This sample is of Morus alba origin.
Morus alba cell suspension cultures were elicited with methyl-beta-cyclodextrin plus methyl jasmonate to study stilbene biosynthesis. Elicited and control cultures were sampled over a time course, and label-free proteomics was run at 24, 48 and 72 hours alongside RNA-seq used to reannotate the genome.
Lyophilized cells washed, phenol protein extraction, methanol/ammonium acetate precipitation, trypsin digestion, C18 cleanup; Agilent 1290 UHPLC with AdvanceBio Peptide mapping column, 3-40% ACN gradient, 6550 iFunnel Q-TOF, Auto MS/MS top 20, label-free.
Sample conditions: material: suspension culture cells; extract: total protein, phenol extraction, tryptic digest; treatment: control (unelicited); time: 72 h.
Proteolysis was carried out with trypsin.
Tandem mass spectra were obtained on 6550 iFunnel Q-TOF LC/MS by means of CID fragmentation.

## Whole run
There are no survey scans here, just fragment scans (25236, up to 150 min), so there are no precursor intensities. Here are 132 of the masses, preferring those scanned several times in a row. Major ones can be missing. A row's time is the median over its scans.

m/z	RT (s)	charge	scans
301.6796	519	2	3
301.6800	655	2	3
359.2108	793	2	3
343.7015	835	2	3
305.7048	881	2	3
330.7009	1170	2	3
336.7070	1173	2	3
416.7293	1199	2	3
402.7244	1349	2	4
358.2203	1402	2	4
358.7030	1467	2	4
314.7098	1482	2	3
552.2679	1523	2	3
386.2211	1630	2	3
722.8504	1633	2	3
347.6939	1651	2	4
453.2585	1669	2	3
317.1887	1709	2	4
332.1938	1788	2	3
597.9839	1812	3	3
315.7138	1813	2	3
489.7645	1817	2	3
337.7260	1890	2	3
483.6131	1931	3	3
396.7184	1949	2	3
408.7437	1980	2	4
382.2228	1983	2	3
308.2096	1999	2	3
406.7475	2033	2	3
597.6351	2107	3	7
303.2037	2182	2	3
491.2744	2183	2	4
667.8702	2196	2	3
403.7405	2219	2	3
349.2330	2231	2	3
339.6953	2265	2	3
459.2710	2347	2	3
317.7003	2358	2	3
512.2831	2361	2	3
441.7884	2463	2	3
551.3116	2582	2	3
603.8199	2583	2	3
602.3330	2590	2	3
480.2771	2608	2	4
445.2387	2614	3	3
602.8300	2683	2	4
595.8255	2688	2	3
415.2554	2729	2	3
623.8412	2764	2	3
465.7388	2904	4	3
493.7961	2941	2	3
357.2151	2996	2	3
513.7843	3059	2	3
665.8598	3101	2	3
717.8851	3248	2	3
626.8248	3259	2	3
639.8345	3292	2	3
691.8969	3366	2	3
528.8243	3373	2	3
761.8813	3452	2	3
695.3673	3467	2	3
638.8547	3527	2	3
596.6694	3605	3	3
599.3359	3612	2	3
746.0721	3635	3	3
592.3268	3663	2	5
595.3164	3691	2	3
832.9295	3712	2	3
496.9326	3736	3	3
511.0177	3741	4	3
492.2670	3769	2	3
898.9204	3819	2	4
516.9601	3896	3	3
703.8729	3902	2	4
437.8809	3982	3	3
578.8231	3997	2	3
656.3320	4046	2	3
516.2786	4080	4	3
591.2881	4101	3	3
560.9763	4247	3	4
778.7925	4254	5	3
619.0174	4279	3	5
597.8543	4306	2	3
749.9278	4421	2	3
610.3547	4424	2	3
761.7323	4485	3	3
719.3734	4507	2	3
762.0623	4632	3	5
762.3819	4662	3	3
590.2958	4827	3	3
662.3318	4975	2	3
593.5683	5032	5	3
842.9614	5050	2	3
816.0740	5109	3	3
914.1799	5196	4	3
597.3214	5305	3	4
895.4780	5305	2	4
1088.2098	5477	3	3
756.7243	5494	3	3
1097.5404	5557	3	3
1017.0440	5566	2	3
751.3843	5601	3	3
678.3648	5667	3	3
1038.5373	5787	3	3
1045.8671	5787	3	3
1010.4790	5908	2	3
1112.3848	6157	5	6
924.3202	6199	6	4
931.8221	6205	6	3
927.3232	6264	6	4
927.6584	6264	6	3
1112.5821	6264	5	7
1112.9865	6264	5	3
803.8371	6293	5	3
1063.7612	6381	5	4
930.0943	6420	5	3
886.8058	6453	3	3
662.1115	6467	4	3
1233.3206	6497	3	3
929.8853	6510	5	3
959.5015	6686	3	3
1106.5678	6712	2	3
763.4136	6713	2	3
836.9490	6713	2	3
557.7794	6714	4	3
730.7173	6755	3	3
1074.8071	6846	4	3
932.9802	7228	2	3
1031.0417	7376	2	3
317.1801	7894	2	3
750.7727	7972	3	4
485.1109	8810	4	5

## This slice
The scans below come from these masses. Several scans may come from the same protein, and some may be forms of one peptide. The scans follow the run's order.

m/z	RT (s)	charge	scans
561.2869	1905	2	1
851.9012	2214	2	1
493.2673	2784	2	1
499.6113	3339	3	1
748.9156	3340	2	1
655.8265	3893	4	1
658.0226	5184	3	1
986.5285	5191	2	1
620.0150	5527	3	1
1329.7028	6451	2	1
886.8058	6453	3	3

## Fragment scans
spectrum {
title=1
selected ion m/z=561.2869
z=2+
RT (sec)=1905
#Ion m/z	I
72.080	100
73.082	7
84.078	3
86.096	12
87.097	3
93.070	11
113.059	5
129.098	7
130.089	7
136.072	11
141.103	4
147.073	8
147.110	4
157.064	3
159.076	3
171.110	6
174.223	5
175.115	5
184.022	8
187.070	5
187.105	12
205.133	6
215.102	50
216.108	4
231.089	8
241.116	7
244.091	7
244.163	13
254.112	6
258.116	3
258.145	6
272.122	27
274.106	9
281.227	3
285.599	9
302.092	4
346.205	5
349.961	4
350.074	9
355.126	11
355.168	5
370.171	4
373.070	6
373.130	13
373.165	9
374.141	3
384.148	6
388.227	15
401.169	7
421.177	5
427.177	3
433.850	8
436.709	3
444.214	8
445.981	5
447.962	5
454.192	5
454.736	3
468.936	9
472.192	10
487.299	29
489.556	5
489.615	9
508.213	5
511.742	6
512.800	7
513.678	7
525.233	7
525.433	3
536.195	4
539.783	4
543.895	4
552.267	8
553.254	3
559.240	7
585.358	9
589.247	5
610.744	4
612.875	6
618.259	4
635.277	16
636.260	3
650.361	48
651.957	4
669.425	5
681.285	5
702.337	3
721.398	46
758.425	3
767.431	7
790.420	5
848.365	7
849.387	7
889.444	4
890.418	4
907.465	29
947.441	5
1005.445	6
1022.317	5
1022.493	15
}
Leading candidate: VDGEAYVNVR 99%
From: Activator of 90 kDa heat shock protein ATPase-1-like protein (L484_028032, W9SFX3, Morus notabilis)
Fragment matches: 72.080 -> imm. V, 73.082 -> imm. V+i, 159.076 -> int GE-CO, 187.070 -> int GE, 187.105 -> a2, 215.102 -> b2, 254.112 -> b3-H2O, 272.122 -> b3, 388.227 -> y3, 401.169 -> b4, 454.192 -> b5-H2O, 487.299 -> y4, 511.742 -> y9^2, 552.267 -> parent-H2O^2, 635.277 -> b6, 650.361 -> y5, 721.398 -> y6, 848.365 -> b8, 889.444 -> y8-H2O, 907.465 -> y8, 947.441 -> b9, 1005.445 -> y9-NH3, 1022.493 -> y9

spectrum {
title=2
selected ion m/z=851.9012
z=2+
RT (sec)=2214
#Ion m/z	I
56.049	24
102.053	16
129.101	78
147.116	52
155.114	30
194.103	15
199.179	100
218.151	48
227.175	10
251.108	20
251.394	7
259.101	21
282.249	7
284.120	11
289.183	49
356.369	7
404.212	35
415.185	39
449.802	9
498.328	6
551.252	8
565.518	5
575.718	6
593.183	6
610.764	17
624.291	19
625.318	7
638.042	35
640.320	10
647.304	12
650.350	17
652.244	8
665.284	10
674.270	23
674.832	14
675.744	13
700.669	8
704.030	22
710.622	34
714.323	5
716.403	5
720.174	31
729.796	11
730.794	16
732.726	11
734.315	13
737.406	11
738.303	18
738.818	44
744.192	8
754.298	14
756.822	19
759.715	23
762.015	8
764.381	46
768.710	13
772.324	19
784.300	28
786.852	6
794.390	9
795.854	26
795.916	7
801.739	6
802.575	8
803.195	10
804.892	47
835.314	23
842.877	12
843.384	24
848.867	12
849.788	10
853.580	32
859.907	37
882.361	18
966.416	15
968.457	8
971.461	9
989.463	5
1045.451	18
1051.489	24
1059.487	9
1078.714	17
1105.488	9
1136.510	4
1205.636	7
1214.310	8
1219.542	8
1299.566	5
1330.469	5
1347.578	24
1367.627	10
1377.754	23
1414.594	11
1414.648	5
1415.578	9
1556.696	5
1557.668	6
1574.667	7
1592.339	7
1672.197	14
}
Leading candidate: LLEQDN(deam)HDLGYDAAK 50%; LLEQ(deam)DNHDLGYDAAK 45%
From: Chaperonin CPN60-2 (L484_015157, W9SB24, Morus notabilis)
Fragment matches, assuming the first: 102.053 -> imm. E, 129.101 -> y1-H2O, 147.116 -> y1, 199.179 -> a2, 218.151 -> y2, 227.175 -> b2, 289.183 -> y3, 404.212 -> y4, 624.291 -> y6, 665.284 -> y12-H2O^2, 714.323 -> b6, 729.796 -> y13-H2O^2, 734.315 -> b13-H2O^2, 738.818 -> y13^2, 786.852 -> y14-NH3^2, 843.384 -> parent-NH3^2, 966.416 -> b8, 971.461 -> y9-H2O, 989.463 -> y9, 1136.510 -> b10, 1219.542 -> y11, 1299.566 -> b11, 1347.578 -> y12, 1414.594 -> b12, 1556.696 -> b14

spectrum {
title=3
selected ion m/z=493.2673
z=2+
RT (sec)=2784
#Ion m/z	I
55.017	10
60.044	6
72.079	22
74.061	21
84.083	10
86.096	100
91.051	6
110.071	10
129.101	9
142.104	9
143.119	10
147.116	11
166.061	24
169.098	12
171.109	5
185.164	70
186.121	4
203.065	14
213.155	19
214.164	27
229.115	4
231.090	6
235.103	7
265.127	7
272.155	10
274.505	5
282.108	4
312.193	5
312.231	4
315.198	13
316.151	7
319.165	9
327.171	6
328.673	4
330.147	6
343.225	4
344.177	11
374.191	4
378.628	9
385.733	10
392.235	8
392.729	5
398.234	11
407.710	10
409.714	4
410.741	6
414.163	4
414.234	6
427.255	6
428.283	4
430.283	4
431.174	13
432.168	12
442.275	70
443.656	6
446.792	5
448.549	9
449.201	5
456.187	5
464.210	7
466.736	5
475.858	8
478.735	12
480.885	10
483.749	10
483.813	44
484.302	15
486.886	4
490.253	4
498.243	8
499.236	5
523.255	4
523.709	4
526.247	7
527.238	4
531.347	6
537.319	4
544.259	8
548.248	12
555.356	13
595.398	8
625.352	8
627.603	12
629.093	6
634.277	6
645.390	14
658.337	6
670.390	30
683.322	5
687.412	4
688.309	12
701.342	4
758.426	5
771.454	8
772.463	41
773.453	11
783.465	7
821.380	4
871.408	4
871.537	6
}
Leading candidate: SDLDIPAVR 85%
From: Nas2 N-terminal domain-containing protein (L484_002870, W9RLF8, Morus notabilis)
Fragment matches: 60.044 -> a1, 72.079 -> imm. V, 86.096 -> imm. L/I, 203.065 -> b2, 316.151 -> b3, 392.235 -> y7^2, 431.174 -> b4, 442.275 -> y4, 526.247 -> b5-H2O, 544.259 -> b5, 555.356 -> y5, 670.390 -> y6, 783.465 -> y7

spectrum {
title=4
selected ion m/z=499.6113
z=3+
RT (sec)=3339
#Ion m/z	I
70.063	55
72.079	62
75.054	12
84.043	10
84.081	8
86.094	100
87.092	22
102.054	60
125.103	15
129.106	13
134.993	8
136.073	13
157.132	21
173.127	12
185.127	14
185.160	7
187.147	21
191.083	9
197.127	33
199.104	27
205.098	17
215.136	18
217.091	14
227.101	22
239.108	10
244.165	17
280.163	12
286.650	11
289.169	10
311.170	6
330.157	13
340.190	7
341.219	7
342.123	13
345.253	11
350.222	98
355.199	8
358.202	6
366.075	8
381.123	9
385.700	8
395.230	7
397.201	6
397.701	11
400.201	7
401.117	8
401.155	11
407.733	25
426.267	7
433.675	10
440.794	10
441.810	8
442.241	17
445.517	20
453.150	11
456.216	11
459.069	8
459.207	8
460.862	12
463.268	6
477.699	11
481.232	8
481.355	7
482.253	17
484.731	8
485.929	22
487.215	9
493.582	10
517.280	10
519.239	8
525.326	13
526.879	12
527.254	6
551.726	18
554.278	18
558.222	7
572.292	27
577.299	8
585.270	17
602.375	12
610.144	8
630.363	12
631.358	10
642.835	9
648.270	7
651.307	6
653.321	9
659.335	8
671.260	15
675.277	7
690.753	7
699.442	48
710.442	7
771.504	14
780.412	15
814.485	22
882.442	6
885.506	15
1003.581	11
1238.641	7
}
Leading candidate: LTLDEPEPGVTVVK 90%
From: Activator of 90 kDa heat shock protein ATPase-1-like protein (L484_028032, W9SFX3, Morus notabilis)
Fragment matches: 70.063 -> imm. P, 72.079 -> imm. V, 84.043 -> imm. E-H2O, 84.081 -> imm. K-NH3, 86.094 -> imm. L/I, 102.054 -> imm. E, 173.127 -> y3^2, 187.147 -> a2, 197.127 -> b2-H2O, 215.136 -> b2, 341.219 -> y7-H2O^2, 345.253 -> y3, 350.222 -> y7^2, 355.199 -> int PGVT, 459.207 -> int TLDE, 463.268 -> y9^2, 554.278 -> b5-H2O, 572.292 -> b5, 699.442 -> y7

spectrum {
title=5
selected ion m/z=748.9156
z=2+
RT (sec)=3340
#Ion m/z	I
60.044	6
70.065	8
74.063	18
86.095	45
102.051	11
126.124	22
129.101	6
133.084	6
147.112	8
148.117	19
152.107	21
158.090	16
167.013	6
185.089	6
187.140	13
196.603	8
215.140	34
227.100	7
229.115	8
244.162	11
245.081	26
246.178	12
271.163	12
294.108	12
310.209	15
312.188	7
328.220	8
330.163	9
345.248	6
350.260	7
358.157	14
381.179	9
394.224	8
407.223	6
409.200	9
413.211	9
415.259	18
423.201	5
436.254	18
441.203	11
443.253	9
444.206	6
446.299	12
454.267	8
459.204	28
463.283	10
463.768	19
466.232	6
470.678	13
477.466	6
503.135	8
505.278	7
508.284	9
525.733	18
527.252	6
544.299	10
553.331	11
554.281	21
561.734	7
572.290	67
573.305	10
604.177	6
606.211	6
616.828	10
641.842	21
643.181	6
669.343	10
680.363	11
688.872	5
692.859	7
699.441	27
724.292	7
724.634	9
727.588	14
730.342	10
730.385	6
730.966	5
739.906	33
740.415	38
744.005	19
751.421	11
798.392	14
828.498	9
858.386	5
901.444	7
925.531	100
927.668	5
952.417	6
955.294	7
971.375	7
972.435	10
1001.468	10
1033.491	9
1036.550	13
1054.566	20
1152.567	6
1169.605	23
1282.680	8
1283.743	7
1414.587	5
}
Same neutral mass as scan 4, in a different charge state and at about the same time. Recurring here: scan 4's b2, b5, y3 and y7.
Leading candidate: LTLDEPEPGVTVVK 99%
From: Activator of 90 kDa heat shock protein ATPase-1-like protein (L484_028032, W9SFX3, Morus notabilis)
Fragment matches: 70.065 -> imm. P, 86.095 -> imm. L/I, 129.101 -> y1-H2O, 147.112 -> y1, 215.140 -> b2, 227.100 -> int EP, 246.178 -> y2, 310.209 -> b3-H2O, 328.220 -> b3, 330.163 -> int TLD, 345.248 -> y3, 358.157 -> int LDE, 443.253 -> b4, 446.299 -> y4, 454.267 -> y9-H2O^2, 459.204 -> int TLDE, 544.299 -> a5, 553.331 -> int PGVTVV, 554.281 -> b5-H2O, 572.290 -> b5, 641.842 -> y12^2, 669.343 -> b6, 699.441 -> y7, 739.906 -> parent-H2O^2, 740.415 -> parent-NH3^2, 798.392 -> b7, 828.498 -> y8, 925.531 -> y9, 1036.550 -> y10-H2O, 1054.566 -> y10, 1152.567 -> b11, 1169.605 -> y11, 1282.680 -> y12

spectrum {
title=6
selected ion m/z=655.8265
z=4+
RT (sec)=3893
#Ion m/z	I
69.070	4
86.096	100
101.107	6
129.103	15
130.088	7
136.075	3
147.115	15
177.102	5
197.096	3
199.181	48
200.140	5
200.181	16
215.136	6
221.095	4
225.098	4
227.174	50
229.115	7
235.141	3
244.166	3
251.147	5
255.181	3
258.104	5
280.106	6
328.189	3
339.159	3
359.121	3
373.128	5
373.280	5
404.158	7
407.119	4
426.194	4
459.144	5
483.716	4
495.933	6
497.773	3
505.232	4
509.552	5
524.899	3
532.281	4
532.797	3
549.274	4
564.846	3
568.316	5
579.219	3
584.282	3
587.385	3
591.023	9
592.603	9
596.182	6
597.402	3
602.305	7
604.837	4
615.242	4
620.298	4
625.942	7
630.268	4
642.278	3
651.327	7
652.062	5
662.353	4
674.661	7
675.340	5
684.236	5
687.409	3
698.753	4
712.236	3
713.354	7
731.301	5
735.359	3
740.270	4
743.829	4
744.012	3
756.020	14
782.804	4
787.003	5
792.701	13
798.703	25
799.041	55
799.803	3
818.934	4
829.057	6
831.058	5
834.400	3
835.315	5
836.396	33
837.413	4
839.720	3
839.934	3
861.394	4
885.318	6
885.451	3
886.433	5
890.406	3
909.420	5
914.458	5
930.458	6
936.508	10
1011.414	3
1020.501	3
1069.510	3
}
Leading candidate: LLEQ(deam)DNHDLGYDAAKGEYVDLIK 35%; LLEQDN(deam)HDLGYDAAKGEYVDLIK 30%; LLEQDNHDLGYDAAKGEYVDLIK isolated at M+1 10%
From: Chaperonin CPN60-2 (L484_015157, W9SB24, Morus notabilis), if the peptide is right
Fragment matches, assuming the first: 86.096 -> imm. L/I, 101.107 -> imm. K, 129.103 -> y1-H2O, 130.088 -> y1-NH3, 136.075 -> imm. Y, 147.115 -> y1, 199.181 -> a2, 200.140 -> int AK, 227.174 -> b2, 359.121 -> int Q(deam)DN, 373.280 -> y3, 426.194 -> b7^2, 483.716 -> b8^2, 532.797 -> y9^2, 568.316 -> y10^2, 587.385 -> y5, 651.327 -> parent-H2O^4, 798.703 -> y21^3, 799.041 -> y21^3+i, 818.934 -> y15-H2O^2, 836.396 -> y22^3, 885.451 -> y16^2, 936.508 -> y8

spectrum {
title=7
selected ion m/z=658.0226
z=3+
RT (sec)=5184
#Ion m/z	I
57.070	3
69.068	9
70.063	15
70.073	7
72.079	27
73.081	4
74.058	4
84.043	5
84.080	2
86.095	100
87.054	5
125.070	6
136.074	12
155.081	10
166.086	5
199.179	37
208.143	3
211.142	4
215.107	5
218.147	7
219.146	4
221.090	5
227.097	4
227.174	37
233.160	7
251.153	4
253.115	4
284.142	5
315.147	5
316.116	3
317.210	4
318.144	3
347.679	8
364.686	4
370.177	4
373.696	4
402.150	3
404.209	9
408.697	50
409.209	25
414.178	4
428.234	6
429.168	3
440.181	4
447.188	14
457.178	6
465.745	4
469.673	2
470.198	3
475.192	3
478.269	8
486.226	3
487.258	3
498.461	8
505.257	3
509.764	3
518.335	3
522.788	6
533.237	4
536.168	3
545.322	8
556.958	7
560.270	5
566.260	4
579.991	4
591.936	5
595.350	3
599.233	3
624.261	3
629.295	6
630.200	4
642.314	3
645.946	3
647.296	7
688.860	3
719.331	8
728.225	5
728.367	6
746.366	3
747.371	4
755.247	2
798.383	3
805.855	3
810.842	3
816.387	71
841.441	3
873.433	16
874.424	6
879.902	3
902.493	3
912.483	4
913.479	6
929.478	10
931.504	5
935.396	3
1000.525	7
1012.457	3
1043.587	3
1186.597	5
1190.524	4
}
Leading candidate: IIPGYEISVAIPWEGEAK 90%
From: Activator of 90 kDa heat shock protein ATPase-1-like protein (L484_028032, W9SFX3, Morus notabilis)
Fragment matches: 70.063 -> imm. P, 72.079 -> imm. V, 74.058 -> y1^2, 84.043 -> imm. E-H2O, 84.080 -> imm. K-NH3, 86.095 -> imm. L/I, 136.074 -> imm. Y, 155.081 -> int PG, 199.179 -> a2, 211.142 -> int IP, 218.147 -> y2, 221.090 -> int GY, 227.174 -> b2, 318.144 -> int PGY, 404.209 -> y4, 408.697 -> y7^2, 447.188 -> int PGYE, 470.198 -> int PWEG, 560.270 -> int PGYEI, 647.296 -> int PGYEIS, 719.331 -> y6, 798.383 -> y7-H2O, 816.387 -> y7, 873.433 -> y16^2, 929.478 -> y8, 1000.525 -> y9, 1043.587 -> b10, 1186.597 -> y11

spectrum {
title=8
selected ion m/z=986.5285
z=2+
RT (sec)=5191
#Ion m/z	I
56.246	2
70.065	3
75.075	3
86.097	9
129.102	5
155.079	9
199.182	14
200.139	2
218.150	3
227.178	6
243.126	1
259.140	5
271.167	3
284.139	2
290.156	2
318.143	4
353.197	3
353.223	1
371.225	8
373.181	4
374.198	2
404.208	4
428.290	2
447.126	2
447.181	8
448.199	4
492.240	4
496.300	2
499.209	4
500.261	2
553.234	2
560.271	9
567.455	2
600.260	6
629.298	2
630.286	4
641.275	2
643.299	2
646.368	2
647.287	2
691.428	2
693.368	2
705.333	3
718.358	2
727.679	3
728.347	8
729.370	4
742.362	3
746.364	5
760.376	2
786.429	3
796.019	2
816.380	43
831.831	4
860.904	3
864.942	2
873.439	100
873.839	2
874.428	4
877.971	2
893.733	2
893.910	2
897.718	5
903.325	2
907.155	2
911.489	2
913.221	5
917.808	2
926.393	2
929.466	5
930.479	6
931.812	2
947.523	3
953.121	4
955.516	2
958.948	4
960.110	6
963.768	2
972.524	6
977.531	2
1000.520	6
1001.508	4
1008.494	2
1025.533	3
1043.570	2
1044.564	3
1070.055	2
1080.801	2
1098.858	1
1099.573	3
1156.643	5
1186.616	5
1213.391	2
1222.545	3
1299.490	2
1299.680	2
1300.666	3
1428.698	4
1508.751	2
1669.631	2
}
Same neutral mass as scan 7, in a different charge state and at about the same time. The peaks in common include that scan's b10, y2, y4, y7, y8, y9, y11 and y16^2.
Leading candidate: IIPGYEISVAIPWEGEAK 99%
From: Activator of 90 kDa heat shock protein ATPase-1-like protein (L484_028032, W9SFX3, Morus notabilis)
Fragment matches: 70.065 -> imm. P, 86.097 -> imm. L/I, 129.102 -> y1-H2O, 155.079 -> int PG, 199.182 -> a2, 200.139 -> y2-H2O, 218.150 -> y2, 227.178 -> b2, 284.139 -> int PW, 318.143 -> int PGY, 371.225 -> int ISVA, 404.208 -> y4, 447.181 -> int PGYE, 492.240 -> y9-NH3^2, 560.271 -> int PGYEI, 786.429 -> b7, 816.380 -> y7, 864.942 -> y16-NH3^2, 873.439 -> y16^2, 929.466 -> y8, 972.524 -> b9, 977.531 -> parent-H2O^2, 1000.520 -> y9, 1043.570 -> b10, 1099.573 -> y10, 1156.643 -> b11, 1186.616 -> y11, 1299.680 -> y12, 1428.698 -> y13

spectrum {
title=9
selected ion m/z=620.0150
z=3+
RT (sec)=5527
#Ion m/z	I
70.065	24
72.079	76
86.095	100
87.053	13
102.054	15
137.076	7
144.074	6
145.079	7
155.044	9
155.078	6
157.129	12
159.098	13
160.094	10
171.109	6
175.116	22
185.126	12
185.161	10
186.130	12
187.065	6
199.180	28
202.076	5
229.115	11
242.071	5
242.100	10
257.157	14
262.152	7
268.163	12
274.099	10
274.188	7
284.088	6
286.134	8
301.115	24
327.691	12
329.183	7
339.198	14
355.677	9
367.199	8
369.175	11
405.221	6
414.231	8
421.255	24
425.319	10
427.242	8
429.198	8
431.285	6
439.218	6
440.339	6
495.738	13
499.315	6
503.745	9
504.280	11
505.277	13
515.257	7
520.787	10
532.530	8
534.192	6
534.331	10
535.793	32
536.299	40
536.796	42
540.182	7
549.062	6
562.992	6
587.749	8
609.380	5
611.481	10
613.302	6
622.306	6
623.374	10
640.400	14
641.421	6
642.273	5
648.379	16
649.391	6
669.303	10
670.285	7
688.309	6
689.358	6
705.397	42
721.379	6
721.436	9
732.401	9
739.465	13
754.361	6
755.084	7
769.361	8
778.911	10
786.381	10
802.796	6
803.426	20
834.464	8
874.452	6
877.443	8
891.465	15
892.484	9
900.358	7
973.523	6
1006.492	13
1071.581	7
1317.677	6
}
Leading candidate: LLSNLVVLDGEGNLFVR 90%
From: Activator of 90 kDa heat shock protein ATPase-1-like protein (L484_028032, W9SFX3, Morus notabilis)
Fragment matches: 72.079 -> imm. V, 86.095 -> imm. L/I, 102.054 -> imm. E, 175.116 -> y1, 199.180 -> a2, 257.157 -> y2-NH3, 274.188 -> y2, 301.115 -> int EGN, 414.231 -> int SNLV, 421.255 -> y3, 503.745 -> y9^2, 534.331 -> y4, 623.374 -> b6-NH3, 640.400 -> b6, 648.379 -> y5, 705.397 -> y6, 739.465 -> b7, 874.452 -> y8-NH3, 891.465 -> y8, 1006.492 -> y9

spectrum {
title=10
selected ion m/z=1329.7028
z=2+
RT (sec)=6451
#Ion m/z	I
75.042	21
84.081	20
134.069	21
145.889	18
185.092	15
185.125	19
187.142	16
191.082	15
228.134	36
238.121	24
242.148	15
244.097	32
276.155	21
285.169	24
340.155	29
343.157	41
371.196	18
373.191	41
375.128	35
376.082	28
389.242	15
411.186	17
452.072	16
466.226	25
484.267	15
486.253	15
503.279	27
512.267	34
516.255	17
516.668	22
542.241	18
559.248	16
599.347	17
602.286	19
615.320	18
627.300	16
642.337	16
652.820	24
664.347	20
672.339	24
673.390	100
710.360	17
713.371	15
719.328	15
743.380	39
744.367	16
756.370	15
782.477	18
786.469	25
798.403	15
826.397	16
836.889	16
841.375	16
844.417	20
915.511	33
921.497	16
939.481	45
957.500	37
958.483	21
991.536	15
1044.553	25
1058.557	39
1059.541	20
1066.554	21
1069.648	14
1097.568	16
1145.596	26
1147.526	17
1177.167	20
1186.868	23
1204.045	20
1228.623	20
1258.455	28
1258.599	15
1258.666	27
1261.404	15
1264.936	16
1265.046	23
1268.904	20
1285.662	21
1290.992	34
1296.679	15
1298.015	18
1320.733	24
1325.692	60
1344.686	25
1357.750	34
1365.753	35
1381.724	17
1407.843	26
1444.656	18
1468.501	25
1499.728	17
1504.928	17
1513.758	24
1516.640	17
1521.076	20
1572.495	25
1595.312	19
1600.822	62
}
Leading candidate: AIMQDLATLTGGEVITEELGLNIEK 99%
From: Chaperonin CPN60-2 (L484_015157, W9SB24, Morus notabilis)
Fragment matches: 84.081 -> imm. K-NH3, 185.125 -> b2, 276.155 -> y2, 343.157 -> int GGEV, 373.191 -> int IMQ, 375.128 -> int MQD, 389.242 -> y3, 486.253 -> y4-NH3, 503.279 -> y4, 559.248 -> b5, 599.347 -> y5-NH3, 672.339 -> b6, 673.390 -> y6, 743.380 -> b7, 786.469 -> y7, 826.397 -> b8-H2O, 844.417 -> b8, 915.511 -> y8, 939.481 -> b9-H2O, 957.500 -> b9, 1044.553 -> y9, 1058.557 -> b10, 1097.568 -> b11-H2O, 1145.596 -> y10, 1228.623 -> y23-H2O^2, 1258.666 -> y11, 1285.662 -> y24-NH3^2, 1357.750 -> y12, 1600.822 -> y15

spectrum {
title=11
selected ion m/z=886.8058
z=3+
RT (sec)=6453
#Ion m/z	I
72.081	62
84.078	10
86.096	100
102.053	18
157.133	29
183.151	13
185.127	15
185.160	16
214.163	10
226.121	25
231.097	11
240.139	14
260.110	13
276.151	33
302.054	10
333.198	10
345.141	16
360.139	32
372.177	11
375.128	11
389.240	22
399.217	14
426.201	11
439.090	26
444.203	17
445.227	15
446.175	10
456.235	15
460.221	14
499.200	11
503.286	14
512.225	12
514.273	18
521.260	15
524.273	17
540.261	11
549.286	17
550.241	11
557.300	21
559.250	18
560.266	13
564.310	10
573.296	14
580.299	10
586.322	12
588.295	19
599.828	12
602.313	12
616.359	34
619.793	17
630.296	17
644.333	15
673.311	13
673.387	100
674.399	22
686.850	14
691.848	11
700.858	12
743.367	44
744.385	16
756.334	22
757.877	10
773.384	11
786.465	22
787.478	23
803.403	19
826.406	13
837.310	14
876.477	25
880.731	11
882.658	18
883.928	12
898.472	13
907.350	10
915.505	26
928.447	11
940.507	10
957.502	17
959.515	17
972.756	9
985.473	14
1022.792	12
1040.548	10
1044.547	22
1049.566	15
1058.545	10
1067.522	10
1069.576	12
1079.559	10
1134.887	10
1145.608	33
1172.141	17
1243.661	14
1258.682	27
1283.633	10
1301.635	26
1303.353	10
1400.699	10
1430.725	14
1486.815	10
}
The same neutral mass as scan 10, in a different charge state and at about the same time. The peaks in common include that scan's y3, y4, y6, y7, y8, y9, y10 and y11.
Leading candidate: AIMQDLATLTGGEVITEELGLNIEK 99%
From: Chaperonin CPN60-2 (L484_015157, W9SB24, Morus notabilis)
Fragment matches: 72.081 -> imm. V, 86.096 -> imm. L/I, 102.053 -> imm. E, 157.133 -> a2, 185.127 -> b2, 231.097 -> int TE, 276.151 -> y2, 345.141 -> int TGGE, 360.139 -> int TEE, 372.177 -> int EEL, 375.128 -> int MQD, 389.240 -> y3, 503.286 -> y4, 514.273 -> y9-NH3^2, 559.250 -> b5, 564.310 -> y10-H2O^2, 573.296 -> y10^2, 616.359 -> y5, 673.387 -> y6, 743.367 -> b7, 786.465 -> y7, 826.406 -> b8-H2O, 898.472 -> y8-NH3, 915.505 -> y8, 957.502 -> b9, 1040.548 -> b10-H2O, 1044.547 -> y9, 1058.545 -> b10, 1145.608 -> y10, 1258.682 -> y11, 1283.633 -> b13-H2O, 1301.635 -> b13, 1400.699 -> b14, 1486.815 -> y13

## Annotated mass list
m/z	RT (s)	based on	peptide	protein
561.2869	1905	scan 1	VDGEAYVNVR	Activator of 90 kDa heat shock protein ATPase-1-like protein (W9SFX3)
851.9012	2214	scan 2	LLEQDN(deam)HDLGYDAAK (site uncertain)	Chaperonin CPN60-2 (W9SB24)
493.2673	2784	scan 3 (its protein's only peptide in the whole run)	SDLDIPAVR	Nas2 N-terminal domain-containing protein (W9RLF8) (rests on one peptide)
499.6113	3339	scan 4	LTLDEPEPGVTVVK	Activator of 90 kDa heat shock protein ATPase-1-like protein (W9SFX3)
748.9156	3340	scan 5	LTLDEPEPGVTVVK	Activator of 90 kDa heat shock protein ATPase-1-like protein (W9SFX3)
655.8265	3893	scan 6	LLEQ(deam)DNHDLGYDAAKGEYVDLIK (only a guess)	Chaperonin CPN60-2 (W9SB24), if the peptide is right
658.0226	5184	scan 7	IIPGYEISVAIPWEGEAK	Activator of 90 kDa heat shock protein ATPase-1-like protein (W9SFX3)
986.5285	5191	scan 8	IIPGYEISVAIPWEGEAK	Activator of 90 kDa heat shock protein ATPase-1-like protein (W9SFX3)
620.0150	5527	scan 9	LLSNLVVLDGEGNLFVR	Activator of 90 kDa heat shock protein ATPase-1-like protein (W9SFX3)
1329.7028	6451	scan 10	AIMQDLATLTGGEVITEELGLNIEK	Chaperonin CPN60-2 (W9SB24)
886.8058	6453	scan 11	AIMQDLATLTGGEVITEELGLNIEK	Chaperonin CPN60-2 (W9SB24)

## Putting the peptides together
- Scans 1, 4, 5, 7, 8 and 9: 4 peptides of Activator of 90 kDa heat shock protein ATPase-1-like protein (L484_028032, W9SFX3, Morus notabilis). These scans cover residues 43-59, 66-75, 79-96 and 298-311 of its 352 residues.
- Scans 2, 10 and 11: 2 peptides of Chaperonin CPN60-2 (L484_015157, W9SB24, Morus notabilis). These scans cover residues 318-342 and 500-514 of its 574 residues. Scan 6 may belong here too.